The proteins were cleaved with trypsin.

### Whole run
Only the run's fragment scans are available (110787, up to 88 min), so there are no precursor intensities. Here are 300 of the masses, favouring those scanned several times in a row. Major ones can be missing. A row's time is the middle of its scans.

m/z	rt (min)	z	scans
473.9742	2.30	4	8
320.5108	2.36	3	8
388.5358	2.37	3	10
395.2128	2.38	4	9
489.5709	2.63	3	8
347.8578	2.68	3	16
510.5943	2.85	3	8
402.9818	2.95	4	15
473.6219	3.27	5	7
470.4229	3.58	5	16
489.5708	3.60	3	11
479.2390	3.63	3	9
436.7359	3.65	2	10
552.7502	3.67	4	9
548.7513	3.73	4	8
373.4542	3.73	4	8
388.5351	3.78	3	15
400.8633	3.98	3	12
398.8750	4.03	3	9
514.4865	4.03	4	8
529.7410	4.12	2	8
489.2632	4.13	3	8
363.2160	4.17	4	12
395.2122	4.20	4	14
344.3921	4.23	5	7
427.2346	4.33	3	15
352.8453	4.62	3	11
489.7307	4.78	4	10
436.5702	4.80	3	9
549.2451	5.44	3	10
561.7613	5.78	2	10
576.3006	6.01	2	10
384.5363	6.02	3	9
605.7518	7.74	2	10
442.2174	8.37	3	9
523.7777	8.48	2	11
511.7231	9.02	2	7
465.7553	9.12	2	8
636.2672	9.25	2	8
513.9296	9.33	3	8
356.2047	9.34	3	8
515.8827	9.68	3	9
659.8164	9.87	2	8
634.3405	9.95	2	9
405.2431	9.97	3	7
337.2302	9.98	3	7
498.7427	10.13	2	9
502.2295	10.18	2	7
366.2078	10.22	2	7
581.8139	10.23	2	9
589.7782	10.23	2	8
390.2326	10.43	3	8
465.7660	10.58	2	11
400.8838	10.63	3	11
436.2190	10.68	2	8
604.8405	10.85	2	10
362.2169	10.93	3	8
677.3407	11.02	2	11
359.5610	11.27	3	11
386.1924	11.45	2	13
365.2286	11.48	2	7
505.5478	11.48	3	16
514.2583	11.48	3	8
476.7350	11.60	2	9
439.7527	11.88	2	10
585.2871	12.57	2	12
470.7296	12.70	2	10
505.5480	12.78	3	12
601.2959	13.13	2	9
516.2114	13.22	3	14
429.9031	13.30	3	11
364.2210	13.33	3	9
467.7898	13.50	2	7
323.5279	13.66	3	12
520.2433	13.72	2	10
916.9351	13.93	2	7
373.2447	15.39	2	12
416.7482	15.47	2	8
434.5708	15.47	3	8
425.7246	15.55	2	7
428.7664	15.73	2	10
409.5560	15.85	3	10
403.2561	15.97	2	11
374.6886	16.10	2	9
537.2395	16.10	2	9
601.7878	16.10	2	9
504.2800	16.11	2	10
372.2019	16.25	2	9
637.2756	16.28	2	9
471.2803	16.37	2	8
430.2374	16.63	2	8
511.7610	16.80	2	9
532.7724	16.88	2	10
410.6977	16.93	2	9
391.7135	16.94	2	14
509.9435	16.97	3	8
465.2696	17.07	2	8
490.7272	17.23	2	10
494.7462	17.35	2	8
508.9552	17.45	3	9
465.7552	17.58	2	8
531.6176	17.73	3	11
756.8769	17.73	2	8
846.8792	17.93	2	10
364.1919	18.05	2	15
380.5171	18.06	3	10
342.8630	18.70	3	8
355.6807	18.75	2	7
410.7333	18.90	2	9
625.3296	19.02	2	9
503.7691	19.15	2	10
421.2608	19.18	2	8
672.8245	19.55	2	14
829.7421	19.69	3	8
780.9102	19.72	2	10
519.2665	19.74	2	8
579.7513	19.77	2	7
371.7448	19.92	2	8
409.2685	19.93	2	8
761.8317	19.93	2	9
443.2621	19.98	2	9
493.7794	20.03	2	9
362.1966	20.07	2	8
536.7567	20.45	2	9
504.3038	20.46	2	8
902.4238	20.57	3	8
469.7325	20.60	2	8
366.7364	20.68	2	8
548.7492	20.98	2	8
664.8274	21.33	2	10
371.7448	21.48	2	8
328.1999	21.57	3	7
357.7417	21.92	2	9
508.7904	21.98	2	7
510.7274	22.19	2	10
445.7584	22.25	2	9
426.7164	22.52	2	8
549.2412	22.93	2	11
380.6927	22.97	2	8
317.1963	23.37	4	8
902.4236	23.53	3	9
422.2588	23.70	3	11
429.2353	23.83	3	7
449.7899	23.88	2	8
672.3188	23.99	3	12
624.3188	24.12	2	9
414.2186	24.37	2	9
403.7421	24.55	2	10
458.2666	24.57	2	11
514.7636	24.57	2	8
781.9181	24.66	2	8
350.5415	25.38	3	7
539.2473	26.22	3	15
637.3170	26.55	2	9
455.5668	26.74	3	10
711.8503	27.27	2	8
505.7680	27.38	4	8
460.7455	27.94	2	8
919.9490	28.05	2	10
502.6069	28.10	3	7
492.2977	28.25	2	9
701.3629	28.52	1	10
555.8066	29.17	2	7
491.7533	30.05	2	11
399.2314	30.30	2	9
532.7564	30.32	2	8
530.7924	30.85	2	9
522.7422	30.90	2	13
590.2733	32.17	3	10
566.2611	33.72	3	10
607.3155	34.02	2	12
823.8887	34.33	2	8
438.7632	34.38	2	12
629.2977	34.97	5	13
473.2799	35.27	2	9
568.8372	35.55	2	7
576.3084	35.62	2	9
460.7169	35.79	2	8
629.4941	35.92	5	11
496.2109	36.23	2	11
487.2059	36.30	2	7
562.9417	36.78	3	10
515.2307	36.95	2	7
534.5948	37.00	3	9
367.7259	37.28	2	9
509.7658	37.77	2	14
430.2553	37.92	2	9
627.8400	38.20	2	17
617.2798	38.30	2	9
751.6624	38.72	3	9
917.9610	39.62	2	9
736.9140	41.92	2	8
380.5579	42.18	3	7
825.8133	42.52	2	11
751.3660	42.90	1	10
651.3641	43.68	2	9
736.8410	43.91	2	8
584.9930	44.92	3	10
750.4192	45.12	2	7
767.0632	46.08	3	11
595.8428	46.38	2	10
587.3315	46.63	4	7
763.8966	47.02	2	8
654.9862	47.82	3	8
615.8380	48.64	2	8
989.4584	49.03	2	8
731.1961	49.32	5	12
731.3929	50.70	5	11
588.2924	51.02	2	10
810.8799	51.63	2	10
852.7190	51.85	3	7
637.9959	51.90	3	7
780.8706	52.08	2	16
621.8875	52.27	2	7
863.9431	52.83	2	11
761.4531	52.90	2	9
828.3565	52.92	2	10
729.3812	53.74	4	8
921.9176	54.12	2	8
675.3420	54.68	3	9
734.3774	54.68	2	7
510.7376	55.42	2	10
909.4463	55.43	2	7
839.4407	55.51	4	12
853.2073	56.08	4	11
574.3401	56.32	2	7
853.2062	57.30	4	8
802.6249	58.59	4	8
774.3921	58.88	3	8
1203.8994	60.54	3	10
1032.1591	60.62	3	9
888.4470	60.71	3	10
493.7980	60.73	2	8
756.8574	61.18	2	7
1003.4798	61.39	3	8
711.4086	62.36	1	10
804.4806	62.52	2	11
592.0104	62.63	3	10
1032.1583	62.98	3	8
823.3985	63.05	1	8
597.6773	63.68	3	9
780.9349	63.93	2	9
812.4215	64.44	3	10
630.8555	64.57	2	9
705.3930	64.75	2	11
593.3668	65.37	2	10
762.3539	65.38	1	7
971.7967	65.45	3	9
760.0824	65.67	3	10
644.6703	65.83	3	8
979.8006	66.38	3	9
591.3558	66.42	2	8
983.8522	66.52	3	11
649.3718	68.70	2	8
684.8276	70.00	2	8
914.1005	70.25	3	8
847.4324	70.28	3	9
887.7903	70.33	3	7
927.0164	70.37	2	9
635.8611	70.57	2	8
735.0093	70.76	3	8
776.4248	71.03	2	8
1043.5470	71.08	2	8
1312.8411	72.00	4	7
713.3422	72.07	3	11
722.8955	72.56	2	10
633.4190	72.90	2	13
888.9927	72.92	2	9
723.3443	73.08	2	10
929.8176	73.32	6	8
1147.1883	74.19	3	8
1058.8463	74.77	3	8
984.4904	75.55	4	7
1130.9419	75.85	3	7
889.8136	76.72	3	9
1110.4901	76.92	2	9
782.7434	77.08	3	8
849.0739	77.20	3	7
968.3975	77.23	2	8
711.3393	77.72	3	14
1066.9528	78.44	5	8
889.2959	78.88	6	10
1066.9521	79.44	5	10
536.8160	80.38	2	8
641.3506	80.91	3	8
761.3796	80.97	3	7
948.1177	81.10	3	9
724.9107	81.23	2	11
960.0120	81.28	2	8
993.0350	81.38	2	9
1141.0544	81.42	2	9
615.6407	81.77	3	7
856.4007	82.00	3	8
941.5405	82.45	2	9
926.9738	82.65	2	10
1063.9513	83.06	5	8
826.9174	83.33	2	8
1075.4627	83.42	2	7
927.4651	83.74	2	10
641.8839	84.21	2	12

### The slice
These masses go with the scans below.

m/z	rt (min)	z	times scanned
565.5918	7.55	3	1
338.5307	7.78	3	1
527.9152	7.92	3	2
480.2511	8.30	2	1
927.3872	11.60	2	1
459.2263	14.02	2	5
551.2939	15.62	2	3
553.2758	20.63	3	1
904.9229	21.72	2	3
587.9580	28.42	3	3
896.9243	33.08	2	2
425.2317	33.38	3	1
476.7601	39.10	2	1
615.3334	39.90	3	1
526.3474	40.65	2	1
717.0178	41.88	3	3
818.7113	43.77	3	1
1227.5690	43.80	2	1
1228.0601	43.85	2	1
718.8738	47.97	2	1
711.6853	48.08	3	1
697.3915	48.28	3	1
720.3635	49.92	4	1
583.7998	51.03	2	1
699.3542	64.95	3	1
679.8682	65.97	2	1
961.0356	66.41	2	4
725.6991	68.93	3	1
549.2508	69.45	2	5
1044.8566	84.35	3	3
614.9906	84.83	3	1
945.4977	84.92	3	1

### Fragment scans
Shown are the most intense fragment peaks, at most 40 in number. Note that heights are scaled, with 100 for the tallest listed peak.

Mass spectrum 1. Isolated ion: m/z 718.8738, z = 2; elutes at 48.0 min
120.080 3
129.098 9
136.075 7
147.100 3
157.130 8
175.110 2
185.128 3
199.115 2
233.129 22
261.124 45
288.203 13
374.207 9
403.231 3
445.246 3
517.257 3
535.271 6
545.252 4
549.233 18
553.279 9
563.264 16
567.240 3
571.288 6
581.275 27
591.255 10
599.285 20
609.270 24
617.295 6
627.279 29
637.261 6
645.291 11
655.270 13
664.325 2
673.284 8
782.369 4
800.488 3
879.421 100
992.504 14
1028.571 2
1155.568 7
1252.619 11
Fragment ions:
- 288.203: y2 +LR
- 403.231: y3 +D
- 782.369: y6 +TYD
- 879.421: y7 +P
- 992.504: y8 +I
- 1155.568: y9 +Y
- 1252.619: y10 +P
- 185.128: b2 +AI
- 445.246: b4 +PY
- 374.207: internal-IPY
- 136.075: immonium Y
Possible identities:
* AIPYIPTYDDLR | almost certain, 99%

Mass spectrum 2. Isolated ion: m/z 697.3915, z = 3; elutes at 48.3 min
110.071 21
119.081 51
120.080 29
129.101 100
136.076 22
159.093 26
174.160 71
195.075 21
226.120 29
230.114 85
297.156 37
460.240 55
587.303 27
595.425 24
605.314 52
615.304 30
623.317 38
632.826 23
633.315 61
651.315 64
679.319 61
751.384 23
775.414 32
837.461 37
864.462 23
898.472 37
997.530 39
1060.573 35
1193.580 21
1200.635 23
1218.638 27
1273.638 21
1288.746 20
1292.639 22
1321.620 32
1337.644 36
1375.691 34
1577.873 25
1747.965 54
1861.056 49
Fragment ions:
- 460.240: y4
- 1577.873: y14
- 1747.965: y16 +GL
- 1861.056: y17 +L
- 230.114: b2 +TQ
- 129.101: y1-H2O
- 837.461: y15-NH3++
- 110.071: immonium H
Possible identities:
* TQLGLLSLHLQQANLPESK | highly likely, 90%

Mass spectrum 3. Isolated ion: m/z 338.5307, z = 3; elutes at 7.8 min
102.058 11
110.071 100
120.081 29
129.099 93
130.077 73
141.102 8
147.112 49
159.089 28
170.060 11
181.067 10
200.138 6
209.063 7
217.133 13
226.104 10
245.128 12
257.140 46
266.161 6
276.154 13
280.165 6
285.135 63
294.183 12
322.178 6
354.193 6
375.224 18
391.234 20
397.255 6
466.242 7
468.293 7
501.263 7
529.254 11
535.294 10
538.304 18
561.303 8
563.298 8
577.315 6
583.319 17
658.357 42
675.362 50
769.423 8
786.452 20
Fragment ions:
- 147.112: y1 +K
- 276.154: y2 +E
- 375.224: y3 +V
- 561.303: y4 +W
- 658.357: y5 +P
- 786.452: y6 +K
- 769.423: y6-NH3
- 200.138: a2
- 159.089: immonium W
Possible identities:
* NIKPWVEK | almost certain, 98%

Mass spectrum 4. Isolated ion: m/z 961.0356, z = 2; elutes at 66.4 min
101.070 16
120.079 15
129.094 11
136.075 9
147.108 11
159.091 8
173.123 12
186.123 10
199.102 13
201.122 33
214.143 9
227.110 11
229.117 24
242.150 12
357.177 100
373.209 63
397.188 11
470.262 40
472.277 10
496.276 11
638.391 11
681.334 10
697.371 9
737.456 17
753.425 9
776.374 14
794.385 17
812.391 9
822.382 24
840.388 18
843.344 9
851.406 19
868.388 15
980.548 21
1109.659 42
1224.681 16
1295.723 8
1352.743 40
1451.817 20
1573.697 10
Fragment ions:
- 373.209: y3 +PEK
- 472.277: y4 +V
- 1109.659: y11
- 1224.681: y12 +D
- 1295.723: y13 +A
- 1352.743: y14 +G
- 1451.817: y15 +V
- 229.117: b2 +DI
- 357.177: b3 +Q
- 470.262: b4 +I
- 638.391: y6-H2O
- 201.122: a2
- 242.150: internal-IQ
- 101.070: immonium Q
Possible identities:
* DIQIVGADPVGSILAVPEK | almost certain, 99%

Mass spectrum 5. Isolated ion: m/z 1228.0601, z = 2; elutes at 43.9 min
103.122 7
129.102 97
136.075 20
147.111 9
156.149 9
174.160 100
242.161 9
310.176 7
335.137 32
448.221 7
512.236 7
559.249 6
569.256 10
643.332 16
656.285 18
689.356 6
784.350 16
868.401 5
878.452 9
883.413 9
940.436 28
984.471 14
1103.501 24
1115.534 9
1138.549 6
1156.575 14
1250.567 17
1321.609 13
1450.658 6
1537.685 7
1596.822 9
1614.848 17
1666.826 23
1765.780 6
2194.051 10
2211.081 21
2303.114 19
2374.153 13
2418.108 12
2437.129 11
Fragment ions:
- 147.111: y1 +K
- 310.176: y2 +Y
- 512.236: y4 +SD
- 569.256: y5 +G
- 656.285: y6 +S
- 784.350: y7 +Q
- 883.413: y8 +V
- 940.436: y9 +G
- 1103.501: y10 +Y
- 1250.567: y11 +F
- 1321.609: y12 +A
- 1450.658: y13 +E
- 1537.685: y14 +S
- 1765.780: y16 +NN
- 335.137: b3 +NGY
- 448.221: b4 +L
- 689.356: b6 +QL
- 129.102: y1-H2O
- 559.249: b5-NH3
- 136.075: immonium Y
Possible identities:
* NGYLQLNNSEAFYGVQSGSDYK via the M+1 peak | highly likely, 85%
* NGYLQLNN[Deamidated]SEAFYGVQSGSDYK | less likely, 5%
* NGYLQLN[Deamidated]NSEAFYGVQSGSDYK | less likely, 5%
Either deamidation, or the instrument picked a heavier isotope.

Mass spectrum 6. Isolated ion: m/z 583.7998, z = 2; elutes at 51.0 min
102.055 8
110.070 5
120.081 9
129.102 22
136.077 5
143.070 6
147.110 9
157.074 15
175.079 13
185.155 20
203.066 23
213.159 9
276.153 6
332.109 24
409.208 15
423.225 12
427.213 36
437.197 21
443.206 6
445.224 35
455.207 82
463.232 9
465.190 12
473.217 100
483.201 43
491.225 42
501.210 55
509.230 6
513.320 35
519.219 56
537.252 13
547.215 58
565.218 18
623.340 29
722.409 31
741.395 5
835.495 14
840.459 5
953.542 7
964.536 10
Fragment ions:
- 147.110: y1 +K
- 276.153: y2 +E
- 423.225: y3 +F
- 623.340: y5 +SL
- 722.409: y6 +V
- 835.495: y7 +L
- 964.536: y8 +E
- 203.066: b2 +SD
- 332.109: b3 +E
- 129.102: y1-H2O
- 102.055: immonium E
- 120.081: immonium F
Possible identities:
* SDELVSLFEK | almost certain, 99%

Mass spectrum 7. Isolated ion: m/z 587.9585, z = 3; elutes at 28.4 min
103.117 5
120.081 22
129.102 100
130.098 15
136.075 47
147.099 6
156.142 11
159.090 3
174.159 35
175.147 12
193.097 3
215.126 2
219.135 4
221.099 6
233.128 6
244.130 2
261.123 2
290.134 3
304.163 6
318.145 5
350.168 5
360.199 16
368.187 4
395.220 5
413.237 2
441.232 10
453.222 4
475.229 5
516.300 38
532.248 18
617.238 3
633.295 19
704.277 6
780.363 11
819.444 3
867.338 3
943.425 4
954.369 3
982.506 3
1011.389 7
Fragment ions:
- 360.199: y4
- 475.229: y5 +D
- 532.248: y6 +G
- 633.295: y7 +T
- 780.363: y8 +F
- 943.425: y9 +Y
- 819.444: b7
- 982.506: b8 +Y
- 318.145: internal-YPG
- 120.081: immonium F
- 136.075: immonium Y
Possible identities:
* LKPYPGYYFTGDGAGR | highly likely, 90%

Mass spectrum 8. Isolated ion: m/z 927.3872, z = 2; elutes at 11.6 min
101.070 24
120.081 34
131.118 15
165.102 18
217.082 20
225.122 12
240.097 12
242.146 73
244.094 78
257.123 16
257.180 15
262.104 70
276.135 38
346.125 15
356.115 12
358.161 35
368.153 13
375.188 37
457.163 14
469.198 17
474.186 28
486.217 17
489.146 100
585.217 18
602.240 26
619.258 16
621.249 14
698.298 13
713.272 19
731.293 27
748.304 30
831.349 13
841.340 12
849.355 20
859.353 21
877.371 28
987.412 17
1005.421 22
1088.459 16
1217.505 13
Fragment ions:
- 262.104: y2 +QD
- 375.188: y3 +L
- 619.258: y5 +DE
- 748.304: y6 +E
- 849.355: y7 +T
- 276.135: b2 +FQ
- 621.249: b5 +SEE
- 877.371: b7 +QQ
- 1005.421: b8 +Q
- 244.094: y2-H2O
- 358.161: y3-NH3
- 486.217: y4-H2O
- 859.353: b7-H2O
- 987.412: b8-H2O
- 1088.459: b9-H2O
- 1217.505: b10-H2O
- 217.082: internal-SE
- 257.123: internal-QQ
- 346.125: internal-SEE
- 474.186: internal-QSEE
- 101.070: immonium Q
- 120.081: immonium F
Possible identities:
* FQSEEQQQTEDELQD | almost certain, 99%

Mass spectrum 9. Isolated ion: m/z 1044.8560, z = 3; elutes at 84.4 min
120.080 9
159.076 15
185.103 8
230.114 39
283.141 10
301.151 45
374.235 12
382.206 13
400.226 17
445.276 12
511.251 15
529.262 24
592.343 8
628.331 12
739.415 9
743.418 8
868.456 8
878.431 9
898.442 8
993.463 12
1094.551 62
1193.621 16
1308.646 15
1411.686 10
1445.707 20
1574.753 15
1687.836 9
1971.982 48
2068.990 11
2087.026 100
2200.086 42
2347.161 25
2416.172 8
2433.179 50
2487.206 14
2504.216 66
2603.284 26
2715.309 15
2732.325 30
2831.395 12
Fragment ions:
- 374.235: y3 +NLK
- 445.276: y4 +A
- 592.343: y5 +F
- 739.415: y6 +F
- 868.456: y7 +E
- 1094.551: y9 +PE
- 1193.621: y10 +V
- 1308.646: y11 +D
- 1574.753: y13 +EH
- 1971.982: y17
- 2087.026: y18 +N[Deamidated]
- 2200.086: y19 +L
- 2347.161: y20 +F
- 159.076: b2 +SA
- 230.114: b3 +A
- 301.151: b4 +A
- 529.262: b6 +VE
- 628.331: b7 +V
- 1687.836: b17
- 2068.990: y18-H2O
- 2416.172: y21-H2O
- 2487.206: y22-H2O
- 2715.309: y24-H2O
- 283.141: b4-H2O
- 382.206: b5-H2O
- 511.251: b6-H2O
- 120.080: immonium F
Possible identities:
* SAAAVEVASFLN[Deamidated]GNIIEHDVPEEFFANLK | highly likely, 95%

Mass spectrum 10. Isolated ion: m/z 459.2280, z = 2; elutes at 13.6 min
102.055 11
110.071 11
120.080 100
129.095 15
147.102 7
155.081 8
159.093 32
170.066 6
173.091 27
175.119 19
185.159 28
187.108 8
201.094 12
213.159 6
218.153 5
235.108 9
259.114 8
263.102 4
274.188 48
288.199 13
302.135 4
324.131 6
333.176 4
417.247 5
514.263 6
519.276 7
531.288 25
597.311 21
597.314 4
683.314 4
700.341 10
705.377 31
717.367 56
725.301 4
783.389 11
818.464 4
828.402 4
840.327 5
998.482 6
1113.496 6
Fragment ions:
- 175.119: y1 +R
- 417.247: y3 +EI
- 531.288: y4 +N
- 717.367: y5 +W
- 514.263: y4-NH3
- 700.341: y5-NH3
- 828.402: y6-H2O
- 173.091: a2
- 102.055: immonium E
- 159.093: immonium W
Possible identities:
* AEWNEIR | almost certain, 99%

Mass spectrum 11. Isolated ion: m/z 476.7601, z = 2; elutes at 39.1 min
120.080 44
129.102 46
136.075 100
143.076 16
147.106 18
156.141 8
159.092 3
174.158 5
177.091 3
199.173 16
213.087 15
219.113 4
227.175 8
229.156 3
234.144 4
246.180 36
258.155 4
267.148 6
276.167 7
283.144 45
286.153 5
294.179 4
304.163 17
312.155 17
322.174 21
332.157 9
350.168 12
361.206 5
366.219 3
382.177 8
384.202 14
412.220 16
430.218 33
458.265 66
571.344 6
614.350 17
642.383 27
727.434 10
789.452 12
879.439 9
Fragment ions:
- 246.180: y2 +VK
- 361.206: y3 +D
- 458.265: y4 +P
- 571.344: y5 +I
- 642.383: y6 +A
- 789.452: y7 +F
- 382.177: b3 +YFA
- 129.102: y1-H2O
- 229.156: y2-NH3
- 283.144: a2
- 213.087: internal-PD
- 219.113: internal-FA
- 312.155: internal-PDV
- 120.080: immonium F
- 136.075: immonium Y
Possible identities:
* YFAIPDVK | almost certain, 99%

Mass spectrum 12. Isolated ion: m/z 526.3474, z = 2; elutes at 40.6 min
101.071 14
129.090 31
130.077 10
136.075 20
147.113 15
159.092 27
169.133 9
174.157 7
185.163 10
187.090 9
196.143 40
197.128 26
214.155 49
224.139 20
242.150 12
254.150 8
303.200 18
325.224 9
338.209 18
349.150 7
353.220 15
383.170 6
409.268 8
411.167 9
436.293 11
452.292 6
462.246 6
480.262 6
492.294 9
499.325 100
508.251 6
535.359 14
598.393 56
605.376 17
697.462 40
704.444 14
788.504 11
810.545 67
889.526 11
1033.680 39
Fragment ions:
- 147.113: y1 +K
- 303.200: y3 +GV
- 499.325: y5 +PV
- 598.393: y6 +V
- 697.462: y7 +V
- 810.545: y8 +L
- 242.150: b2 +QI
- 224.139: b2-H2O
- 338.209: b3-NH3
- 436.293: b4-H2O
- 535.359: b5-H2O
- 788.504: b8-H2O
- 101.071: a1
- 214.155: a2
- 169.133: internal-VP-CO
- 197.128: internal-VP
- 254.150: internal-PVG
- 353.220: internal-VPVG
Possible identities:
* QILVVPVGVK | almost certain, 99%

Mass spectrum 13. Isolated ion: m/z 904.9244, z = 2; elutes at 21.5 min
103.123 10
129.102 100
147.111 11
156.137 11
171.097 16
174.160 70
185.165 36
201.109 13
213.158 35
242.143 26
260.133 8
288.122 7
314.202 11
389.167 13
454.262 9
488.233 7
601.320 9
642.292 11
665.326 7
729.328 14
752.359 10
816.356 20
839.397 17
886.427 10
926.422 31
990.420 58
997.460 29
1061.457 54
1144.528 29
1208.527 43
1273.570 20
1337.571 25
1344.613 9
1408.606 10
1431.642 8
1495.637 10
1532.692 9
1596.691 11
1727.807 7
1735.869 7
Fragment ions:
- 147.111: y1 +K
- 642.292: y5
- 729.328: y6 +S
- 816.356: y7 +S
- 990.420: y9 +SS
- 1061.457: y10 +A
- 1208.527: y11 +F
- 1337.571: y12 +E
- 1408.606: y13 +A
- 1495.637: y14 +S
- 1596.691: y15 +T
- 213.158: b2 +IV
- 601.320: b6
- 129.102: y1-H2O
- 665.326: y6-CH4SO
- 752.359: y7-CH4SO
- 926.422: y9-CH4SO
- 997.460: y10-CH4SO
- 1144.528: y11-CH4SO
- 1273.570: y12-CH4SO
- 1344.613: y13-CH4SO
- 1431.642: y14-CH4SO
- 1532.692: y15-CH4SO
- 454.262: b5-H2O
- 185.165: a2
- 389.167: internal-TSAE
Possible identities:
* IVTSAEFASSSSSM[Oxidation]NFK | almost certain, 99%

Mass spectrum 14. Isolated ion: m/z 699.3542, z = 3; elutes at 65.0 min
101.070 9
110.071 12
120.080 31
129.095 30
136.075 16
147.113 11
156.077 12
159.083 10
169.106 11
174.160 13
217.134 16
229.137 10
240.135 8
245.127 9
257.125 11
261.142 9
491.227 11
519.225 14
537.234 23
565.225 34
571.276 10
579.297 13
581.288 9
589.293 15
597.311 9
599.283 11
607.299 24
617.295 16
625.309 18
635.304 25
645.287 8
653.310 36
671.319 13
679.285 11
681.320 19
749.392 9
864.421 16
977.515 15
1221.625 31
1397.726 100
Fragment ions:
- 147.113: y1 +K
- 749.392: y6
- 864.421: y7 +D
- 1221.625: y10 +PFL
- 101.070: a2
- 120.080: immonium F
Possible identities:
* AGGSAASLIM[Oxidation]PFLDNQVNFK | highly likely, 90%

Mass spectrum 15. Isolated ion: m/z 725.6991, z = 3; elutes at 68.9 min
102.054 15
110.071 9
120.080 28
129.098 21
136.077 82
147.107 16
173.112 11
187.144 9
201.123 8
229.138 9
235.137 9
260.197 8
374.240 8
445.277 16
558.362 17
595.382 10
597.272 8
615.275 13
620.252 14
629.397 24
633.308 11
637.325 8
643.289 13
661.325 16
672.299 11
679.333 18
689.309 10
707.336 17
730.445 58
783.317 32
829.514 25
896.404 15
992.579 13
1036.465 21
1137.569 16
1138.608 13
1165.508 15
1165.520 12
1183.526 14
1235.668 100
Fragment ions:
- 260.197: y2 +LK
- 374.240: y3 +N
- 445.277: y4 +A
- 558.362: y5 +I
- 629.397: y6 +A
- 730.445: y7 +T
- 829.514: y8 +V
- 992.579: y9 +Y
- 620.252: b5
- 783.317: b6 +Y
- 896.404: b7 +L
- 1183.526: b10 +GTE
- 1036.465: b9-H2O
- 1165.508: b10-H2O
- 201.123: internal-VT
- 102.054: immonium E
- 136.077: immonium Y
Possible identities:
* PTYEEYLGTEYVTAIANLK | almost certain, 99%

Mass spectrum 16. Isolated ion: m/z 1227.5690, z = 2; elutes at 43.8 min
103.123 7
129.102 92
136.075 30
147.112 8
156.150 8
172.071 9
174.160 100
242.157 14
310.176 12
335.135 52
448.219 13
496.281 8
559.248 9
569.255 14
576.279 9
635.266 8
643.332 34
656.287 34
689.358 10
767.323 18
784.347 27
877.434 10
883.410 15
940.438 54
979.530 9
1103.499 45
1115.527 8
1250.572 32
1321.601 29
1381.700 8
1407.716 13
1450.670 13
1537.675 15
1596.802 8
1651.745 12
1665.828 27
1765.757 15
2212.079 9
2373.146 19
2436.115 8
Fragment ions:
- 147.112: y1 +K
- 310.176: y2 +Y
- 569.255: y5 +GSD
- 656.287: y6 +S
- 784.347: y7 +Q
- 883.410: y8 +V
- 940.438: y9 +G
- 1103.499: y10 +Y
- 1250.572: y11 +F
- 1321.601: y12 +A
- 1537.675: y14 +SE
- 1765.757: y16 +NN
- 172.071: b2 +NG
- 335.135: b3 +Y
- 448.219: b4 +L
- 576.279: b5 +Q
- 689.358: b6 +L
- 129.102: y1-H2O
- 767.323: y7-NH3
- 559.248: b5-NH3
- 136.075: immonium Y
Possible identities:
* NGYLQLNNSEAFYGVQSGSDYK | almost certain, 99%

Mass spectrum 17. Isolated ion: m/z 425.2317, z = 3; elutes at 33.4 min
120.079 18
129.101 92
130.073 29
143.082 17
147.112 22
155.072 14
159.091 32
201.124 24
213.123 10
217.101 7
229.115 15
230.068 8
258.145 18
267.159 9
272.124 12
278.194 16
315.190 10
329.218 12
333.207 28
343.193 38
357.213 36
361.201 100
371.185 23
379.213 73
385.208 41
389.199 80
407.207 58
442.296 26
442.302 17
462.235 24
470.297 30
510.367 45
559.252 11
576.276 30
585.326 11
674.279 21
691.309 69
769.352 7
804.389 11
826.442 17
Fragment ions:
- 147.112: y1 +K
- 462.235: y3 +WE
- 576.276: y4 +N
- 691.309: y5 +D
- 804.389: y6 +L
- 357.213: b3 +IKD
- 470.297: b4 +I
- 129.101: y1-H2O
- 258.145: y2-H2O
- 559.252: y4-NH3
- 674.279: y5-NH3
- 329.218: a3
- 442.302: a4
- 159.091: immonium W
Possible identities:
* IKDILDNWEK | almost certain, 99%

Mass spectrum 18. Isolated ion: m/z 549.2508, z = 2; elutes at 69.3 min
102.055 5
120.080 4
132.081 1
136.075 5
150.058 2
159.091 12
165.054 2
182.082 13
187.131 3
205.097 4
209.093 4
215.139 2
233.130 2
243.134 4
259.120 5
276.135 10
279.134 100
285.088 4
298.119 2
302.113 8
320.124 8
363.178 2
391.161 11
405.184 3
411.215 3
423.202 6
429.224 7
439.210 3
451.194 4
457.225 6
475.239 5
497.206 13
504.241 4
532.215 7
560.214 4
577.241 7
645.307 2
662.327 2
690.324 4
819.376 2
Fragment ions:
- 182.082: y1 +Y
- 279.134: y2 +P
- 302.113: b2 +WD
- 577.241: b5 +FGA
- 690.324: b6 +L
- 662.327: a6
- 205.097: internal-FG
- 215.139: internal-LE-CO
- 243.134: internal-LE
- 276.135: internal-FGA
- 320.124: internal-DFG
- 391.161: internal-DFGA
- 102.055: immonium E
- 120.080: immonium F
- 136.075: immonium Y
- 159.091: immonium W
Possible identities:
* WDFGALEPY | almost certain, 99%

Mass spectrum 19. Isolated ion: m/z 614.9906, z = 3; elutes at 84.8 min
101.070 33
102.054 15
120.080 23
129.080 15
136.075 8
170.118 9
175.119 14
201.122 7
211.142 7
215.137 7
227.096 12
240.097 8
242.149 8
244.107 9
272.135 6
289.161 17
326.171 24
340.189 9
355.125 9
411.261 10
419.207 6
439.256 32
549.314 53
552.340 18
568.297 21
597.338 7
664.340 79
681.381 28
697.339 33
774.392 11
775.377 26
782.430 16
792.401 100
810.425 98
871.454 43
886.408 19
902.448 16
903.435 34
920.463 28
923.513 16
Fragment ions:
- 175.119: y1 +R
- 289.161: y2 +N
- 549.314: y4 +LF
- 664.340: y5 +D
- 792.401: y6 +Q
- 920.463: y7 +Q
- 211.142: b2 +IP
- 340.189: b3 +E
- 439.256: b4 +V
- 552.340: b5 +L
- 681.381: b6 +E
- 810.425: b7 +E
- 923.513: b8 +L
- 272.135: y2-NH3
- 419.207: y3-NH3
- 774.392: y6-H2O
- 775.377: y6-NH3
- 902.448: y7-H2O
- 903.435: y7-NH3
- 411.261: a4
- 782.430: a7
- 242.149: internal-LQ
- 326.171: internal-PEV
- 568.297: internal-PEVLE
- 697.339: internal-PEVLEE
- 101.070: immonium Q
- 102.054: immonium E
- 120.080: immonium F
Possible identities:
* IPEVLEELQQDLFNR | almost certain, 99%

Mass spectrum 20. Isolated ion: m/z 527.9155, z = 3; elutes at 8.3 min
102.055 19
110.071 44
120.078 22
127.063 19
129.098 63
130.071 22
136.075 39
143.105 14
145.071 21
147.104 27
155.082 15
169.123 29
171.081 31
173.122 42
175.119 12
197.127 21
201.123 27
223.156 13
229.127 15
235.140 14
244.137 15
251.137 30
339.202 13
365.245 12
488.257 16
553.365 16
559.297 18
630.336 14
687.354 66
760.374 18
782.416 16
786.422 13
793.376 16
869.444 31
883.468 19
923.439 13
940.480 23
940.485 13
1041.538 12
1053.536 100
Fragment ions:
- 175.119: y1 +R
- 760.374: y6
- 923.439: y7 +Y
- 201.123: b2 +SI
- 102.055: immonium E
- 110.071: immonium H
- 136.075: immonium Y
Possible identities:
* SIQDSQYGVEYHR | highly likely, 90%

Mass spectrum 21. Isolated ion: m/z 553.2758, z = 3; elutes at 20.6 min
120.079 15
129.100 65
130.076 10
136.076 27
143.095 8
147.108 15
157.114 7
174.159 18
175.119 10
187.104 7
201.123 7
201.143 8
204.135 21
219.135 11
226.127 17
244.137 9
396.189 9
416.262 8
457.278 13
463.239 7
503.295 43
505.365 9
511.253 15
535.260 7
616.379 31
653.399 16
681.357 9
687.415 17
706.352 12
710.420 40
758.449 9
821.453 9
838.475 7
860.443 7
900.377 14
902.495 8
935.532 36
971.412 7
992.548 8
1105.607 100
Fragment ions:
- 175.119: y1 +R
- 416.262: y3 +LQ
- 503.295: y4 +S
- 616.379: y5 +L
- 687.415: y6 +A
- 758.449: y7 +A
- 900.377: b7
- 971.412: b8 +A
- 136.076: immonium Y
Possible identities:
* NKYESYDAALSLQR | almost certain, 99%

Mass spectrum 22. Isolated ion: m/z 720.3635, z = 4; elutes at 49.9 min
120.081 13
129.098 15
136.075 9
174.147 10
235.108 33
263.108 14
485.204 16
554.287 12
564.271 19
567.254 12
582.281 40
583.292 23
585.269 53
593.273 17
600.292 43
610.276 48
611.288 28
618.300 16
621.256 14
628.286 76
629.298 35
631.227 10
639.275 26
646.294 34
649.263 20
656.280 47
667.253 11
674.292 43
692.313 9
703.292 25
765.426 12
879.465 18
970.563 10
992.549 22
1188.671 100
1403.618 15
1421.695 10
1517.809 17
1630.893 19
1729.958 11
Fragment ions:
- 765.426: y6
- 879.465: y7 +N
- 992.549: y8 +L
- 1188.671: y10 +PV
- 1517.809: y13 +NSQ
- 1630.893: y14 +L
- 1729.958: y15 +V
- 235.108: a2
- 120.081: immonium F
- 136.075: immonium Y
Possible identities:
* DFSTNPNSADVVLNSQPVLNYDALRK via the M+1 peak | about even, 60%
* DFSTN[Deamidated]PNSADVVLNSQPVLNYDALRK | less likely, 15%
* DFSTNPN[Deamidated]SADVVLNSQPVLNYDALRK | less likely, 15%
Either deamidation, or the instrument picked a heavier isotope.

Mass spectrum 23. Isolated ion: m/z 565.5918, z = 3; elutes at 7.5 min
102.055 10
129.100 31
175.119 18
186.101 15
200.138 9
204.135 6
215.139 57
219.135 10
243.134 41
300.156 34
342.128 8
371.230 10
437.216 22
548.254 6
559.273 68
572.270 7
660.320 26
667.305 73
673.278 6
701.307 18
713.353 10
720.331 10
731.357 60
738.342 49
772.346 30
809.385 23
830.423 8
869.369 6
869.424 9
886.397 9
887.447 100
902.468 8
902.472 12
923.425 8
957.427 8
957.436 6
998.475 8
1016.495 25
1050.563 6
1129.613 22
Fragment ions:
- 175.119: y1 +R
- 437.216: y3 +FD
- 667.305: y5 +TE
- 738.342: y6 +A
- 809.385: y7 +A
- 923.425: y8 +N
- 572.270: b6
- 701.307: b7 +E
- 772.346: b8 +A
- 886.397: b9 +N
- 957.427: b10 +A
- 548.254: y4-H2O
- 720.331: y6-H2O
- 869.369: b9-NH3
- 102.055: immonium E
Possible identities:
* VGKGDDEANAATEFDR | almost certain, 99%

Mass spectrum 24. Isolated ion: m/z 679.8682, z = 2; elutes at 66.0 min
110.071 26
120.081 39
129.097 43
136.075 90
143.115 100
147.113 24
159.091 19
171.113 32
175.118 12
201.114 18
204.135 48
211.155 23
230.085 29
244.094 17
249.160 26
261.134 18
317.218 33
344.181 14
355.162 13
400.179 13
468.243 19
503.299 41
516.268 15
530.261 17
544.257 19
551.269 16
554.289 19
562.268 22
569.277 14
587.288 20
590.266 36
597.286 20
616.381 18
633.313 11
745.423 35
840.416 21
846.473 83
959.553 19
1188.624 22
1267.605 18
Fragment ions:
- 147.113: y1 +K
- 204.135: y2 +G
- 317.218: y3 +L
- 503.299: y4 +W
- 616.381: y5 +I
- 745.423: y6 +E
- 846.473: y7 +T
- 959.553: y8 +L
- 1188.624: y10 +DN
- 171.113: b2 +GL
- 400.179: b4 +DN
- 597.286: b6-NH3
- 143.115: a2
- 344.181: internal-LTE
- 530.261: internal-TEIW
- 159.091: immonium W
Possible identities:
* GLDNLTEIWLGK | almost certain, 99%

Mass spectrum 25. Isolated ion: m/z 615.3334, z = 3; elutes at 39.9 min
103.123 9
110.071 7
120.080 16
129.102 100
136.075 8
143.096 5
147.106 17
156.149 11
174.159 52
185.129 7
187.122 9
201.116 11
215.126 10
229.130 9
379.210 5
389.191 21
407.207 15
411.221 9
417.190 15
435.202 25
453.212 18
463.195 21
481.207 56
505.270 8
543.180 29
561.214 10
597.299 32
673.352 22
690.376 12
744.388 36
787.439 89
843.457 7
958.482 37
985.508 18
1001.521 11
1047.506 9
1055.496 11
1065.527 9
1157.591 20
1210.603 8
Fragment ions:
- 787.439: y7
- 1001.521: y9 +DV
- 673.352: b7
- 744.388: b8 +A
- 843.457: b9 +V
- 958.482: b10 +D
- 129.102: y1-H2O
- 411.221: internal-VDVP
Possible identities:
* KATETAAAVDVPALEMVK | highly likely, 90%

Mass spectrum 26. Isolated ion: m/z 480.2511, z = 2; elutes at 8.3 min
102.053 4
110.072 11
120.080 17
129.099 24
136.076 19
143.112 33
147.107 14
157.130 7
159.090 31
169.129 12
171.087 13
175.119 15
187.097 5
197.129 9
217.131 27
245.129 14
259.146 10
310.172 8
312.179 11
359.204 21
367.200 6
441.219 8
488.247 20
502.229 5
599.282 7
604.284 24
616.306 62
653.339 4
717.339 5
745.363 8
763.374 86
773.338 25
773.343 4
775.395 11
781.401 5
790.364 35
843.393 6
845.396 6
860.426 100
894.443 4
Fragment ions:
- 175.119: y1 +R
- 359.204: y3 +PS
- 488.247: y4 +E
- 616.306: y5 +Q
- 763.374: y6 +F
- 860.426: y7 +P
- 197.129: b2 +VP
- 599.282: y5-NH3
- 745.363: y6-H2O
- 843.393: y7-NH3
- 245.129: internal-PF
- 502.229: internal-PFQE
- 120.080: immonium F
Possible identities:
* VPFQEPSR | almost certain, 99%

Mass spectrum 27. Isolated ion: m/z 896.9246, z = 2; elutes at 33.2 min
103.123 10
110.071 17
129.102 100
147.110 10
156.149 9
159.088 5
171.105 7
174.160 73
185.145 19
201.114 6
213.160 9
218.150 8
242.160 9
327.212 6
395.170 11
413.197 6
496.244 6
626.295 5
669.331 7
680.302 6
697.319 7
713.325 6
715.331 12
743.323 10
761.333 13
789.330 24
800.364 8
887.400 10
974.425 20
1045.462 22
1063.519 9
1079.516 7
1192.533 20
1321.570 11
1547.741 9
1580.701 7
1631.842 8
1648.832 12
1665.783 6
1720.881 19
Compared with scan 13, this peptide measures about 16.00 Da lighter. Shared peaks include scan 13's b2. Shifted by that mass: scan 13's y5 to 626.295, y6 to 713.325, y7 to 800.364, y9 to 974.425, y10 to 1045.462.
Fragment ions:
- 626.295: y5
- 713.325: y6 +S
- 800.364: y7 +S
- 887.400: y8 +S
- 974.425: y9 +S
- 1045.462: y10 +A
- 1192.533: y11 +F
- 1321.570: y12 +E
- 1580.701: y15 +TSA
- 213.160: b2 +IV
- 129.102: y1-H2O
Possible identities:
* IVTSAEFASSSSSMNFK | almost certain, 99%

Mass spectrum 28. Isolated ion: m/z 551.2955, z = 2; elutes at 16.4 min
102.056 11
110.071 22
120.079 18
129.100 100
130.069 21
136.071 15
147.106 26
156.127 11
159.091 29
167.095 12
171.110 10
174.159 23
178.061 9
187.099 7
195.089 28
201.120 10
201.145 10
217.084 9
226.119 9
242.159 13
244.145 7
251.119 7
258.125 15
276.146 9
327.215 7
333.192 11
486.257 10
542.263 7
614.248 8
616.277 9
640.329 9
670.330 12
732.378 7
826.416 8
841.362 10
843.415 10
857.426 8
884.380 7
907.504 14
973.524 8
Fragment ions:
- 333.192: y2 +WK
- 907.504: y7
- 195.089: b2 +GH
- 670.330: b6
- 167.095: a2
- 110.071: immonium H
- 120.079: immonium F
- 159.091: immonium W
Possible identities:
* GHFTQVVWK | about even, 45%

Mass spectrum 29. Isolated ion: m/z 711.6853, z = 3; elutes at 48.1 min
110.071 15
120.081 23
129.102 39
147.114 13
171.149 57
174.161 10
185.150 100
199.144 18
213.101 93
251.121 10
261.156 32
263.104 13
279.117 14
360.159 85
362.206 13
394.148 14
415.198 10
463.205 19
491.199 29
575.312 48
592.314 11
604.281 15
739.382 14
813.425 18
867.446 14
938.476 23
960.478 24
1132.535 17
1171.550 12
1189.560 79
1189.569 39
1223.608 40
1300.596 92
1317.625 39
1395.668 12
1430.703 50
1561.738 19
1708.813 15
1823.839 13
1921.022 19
Fragment ions:
- 147.114: y1 +K
- 261.156: y3 +GG
- 575.312: y7
- 813.425: y9 +TH
- 960.478: y10 +F
- 1132.535: y12 +GD
- 1189.560: y13 +G
- 1317.625: y14 +Q
- 1430.703: y15 +L
- 1561.738: y16 +M
- 1708.813: y17 +F
- 1823.839: y18 +D
- 129.102: y1-H2O
- 1171.550: y13-H2O
- 1300.596: y14-NH3
- 251.121: internal-FM-CO
- 263.104: internal-DF
- 279.117: internal-FM
- 491.199: internal-PDFM
- 604.281: internal-PDFML
- 110.071: immonium H
- 120.081: immonium F
Possible identities:
* VIPDFMLQGGDFTHGTGVGGK | almost certain, 99%

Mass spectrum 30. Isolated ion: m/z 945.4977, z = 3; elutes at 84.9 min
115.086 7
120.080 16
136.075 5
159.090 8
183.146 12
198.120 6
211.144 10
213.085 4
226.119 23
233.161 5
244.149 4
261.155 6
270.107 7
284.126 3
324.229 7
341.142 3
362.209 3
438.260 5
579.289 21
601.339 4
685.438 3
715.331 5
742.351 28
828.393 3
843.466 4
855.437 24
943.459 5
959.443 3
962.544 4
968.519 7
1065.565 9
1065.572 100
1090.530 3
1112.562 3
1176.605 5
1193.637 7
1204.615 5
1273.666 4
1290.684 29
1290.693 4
Fragment ions:
- 579.289: y5
- 742.351: y6 +Y
- 855.437: y7 +I
- 968.519: y8 +I
- 1065.572: y9 +P
- 1193.637: y10 +Q
- 1290.684: y11 +P
- 261.155: b2 +LF
- 362.209: b3 +T
- 685.438: b6 +PLL
- 962.544: b8 +NY
- 1176.605: y10-NH3
- 1273.666: y11-NH3
- 233.161: a2
- 211.144: internal-PL
- 213.085: internal-PD
- 226.119: internal-PQ
- 270.107: internal-GPD
- 284.126: internal-EGP
- 324.229: internal-PLL
- 601.339: internal-PLLNY
- 120.080: immonium F
- 136.075: immonium Y
Possible identities:
* LFTPLLNYLEGPDAPQPIIYPYGSR | highly likely, 90%

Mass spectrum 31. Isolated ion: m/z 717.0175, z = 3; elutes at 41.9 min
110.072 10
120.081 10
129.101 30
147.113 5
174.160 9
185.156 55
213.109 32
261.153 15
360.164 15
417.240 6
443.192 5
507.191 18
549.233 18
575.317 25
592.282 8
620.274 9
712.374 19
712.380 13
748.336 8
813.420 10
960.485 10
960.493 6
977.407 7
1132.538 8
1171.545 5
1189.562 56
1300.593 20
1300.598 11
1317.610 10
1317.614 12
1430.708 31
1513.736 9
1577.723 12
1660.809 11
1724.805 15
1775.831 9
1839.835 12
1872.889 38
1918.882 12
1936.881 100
Relative to scan 29, this peptide measures about 16.00 Da heavier. Recurring here: that scan's y1, y3, y7, y9, y10, y12, y14 and y15. Moved by the same mass: that scan's y16 to 1577.723, y17 to 1724.805, y18 to 1839.835.
Fragment ions:
- 147.113: y1 +K
- 261.153: y3 +GG
- 417.240: y5 +GV
- 575.317: y7 +GT
- 712.374: y8 +H
- 813.420: y9 +T
- 960.493: y10 +F
- 1132.538: y12 +GD
- 1317.614: y14 +QG
- 1430.708: y15 +L
- 1577.723: y16 +M[Oxidation]
- 1724.805: y17 +F
- 1839.835: y18 +D
- 1936.881: y19 +P
- 960.485: b8
- 1189.562: b11 +GGD
- 129.101: y1-H2O
- 1300.593: y14-NH3
- 1513.736: y16-CH4SO
- 1660.809: y17-CH4SO
- 1775.831: y18-CH4SO
- 1872.889: y19-CH4SO
- 1918.882: y19-H2O
- 1171.545: b11-H2O
- 507.191: internal-PDFM[Oxidation]
- 620.274: internal-PDFM[Oxidation]L
- 748.336: internal-PDFM[Oxidation]LQ
- 110.072: immonium H
- 120.081: immonium F
Possible identities:
* VIPDFM[Oxidation]LQGGDFTHGTGVGGK | almost certain, 99%

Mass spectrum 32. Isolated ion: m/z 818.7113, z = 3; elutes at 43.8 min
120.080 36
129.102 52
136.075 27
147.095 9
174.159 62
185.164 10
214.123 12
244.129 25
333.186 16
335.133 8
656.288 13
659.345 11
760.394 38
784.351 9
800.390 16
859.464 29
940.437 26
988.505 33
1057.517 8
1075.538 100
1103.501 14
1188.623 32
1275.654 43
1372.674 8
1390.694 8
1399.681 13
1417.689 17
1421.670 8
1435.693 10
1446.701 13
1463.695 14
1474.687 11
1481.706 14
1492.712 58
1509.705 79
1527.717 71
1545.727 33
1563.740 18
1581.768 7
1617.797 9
The same neutral mass as scan 16, in a different charge state and at about the same time. The peaks in common include scan 16's b3, y6, y7, y9 and y10.
Fragment ions:
- 656.288: y6
- 784.351: y7 +Q
- 940.437: y9 +GV
- 1103.501: y10 +Y
- 335.133: b3 +NGY
- 129.102: y1-H2O
- 120.080: immonium F
- 136.075: immonium Y
Possible identities:
* NGYLQLNNSEAFYGVQSGSDYK | about even, 60%

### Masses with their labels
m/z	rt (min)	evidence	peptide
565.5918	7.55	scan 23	VGKGDDEANAATEFDR
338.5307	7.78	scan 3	NIKPWVEK
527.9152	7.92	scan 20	SIQDSQYGVEYHR
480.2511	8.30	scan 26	VPFQEPSR
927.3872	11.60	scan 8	FQSEEQQQTEDELQD
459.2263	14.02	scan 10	AEWNEIR
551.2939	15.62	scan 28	GHFTQVVWK (only a guess)
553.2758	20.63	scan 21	NKYESYDAALSLQR
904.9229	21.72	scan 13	IVTSAEFASSSSSM[Oxidation]NFK
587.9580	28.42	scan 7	LKPYPGYYFTGDGAGR
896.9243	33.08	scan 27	IVTSAEFASSSSSMNFK
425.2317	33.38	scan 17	IKDILDNWEK
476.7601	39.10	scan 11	YFAIPDVK
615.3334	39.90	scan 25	KATETAAAVDVPALEMVK
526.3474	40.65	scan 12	QILVVPVGVK
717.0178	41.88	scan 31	VIPDFM[Oxidation]LQGGDFTHGTGVGGK
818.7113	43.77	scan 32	NGYLQLNNSEAFYGVQSGSDYK (uncertain)
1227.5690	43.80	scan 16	NGYLQLNNSEAFYGVQSGSDYK
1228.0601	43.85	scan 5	NGYLQLNNSEAFYGVQSGSDYK via the M+1 peak
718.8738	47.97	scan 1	AIPYIPTYDDLR
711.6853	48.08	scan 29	VIPDFMLQGGDFTHGTGVGGK
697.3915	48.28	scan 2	TQLGLLSLHLQQANLPESK
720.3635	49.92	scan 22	DFSTNPNSADVVLNSQPVLNYDALRK via the M+1 peak (uncertain)
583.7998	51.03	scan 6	SDELVSLFEK
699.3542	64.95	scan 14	AGGSAASLIM[Oxidation]PFLDNQVNFK
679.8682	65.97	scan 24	GLDNLTEIWLGK
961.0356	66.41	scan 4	DIQIVGADPVGSILAVPEK
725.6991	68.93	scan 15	PTYEEYLGTEYVTAIANLK
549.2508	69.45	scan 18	WDFGALEPY
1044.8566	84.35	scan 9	SAAAVEVASFLN[Deamidated]GNIIEHDVPEEFFANLK
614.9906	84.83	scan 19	IPEVLEELQQDLFNR
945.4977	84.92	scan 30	LFTPLLNYLEGPDAPQPIIYPYGSR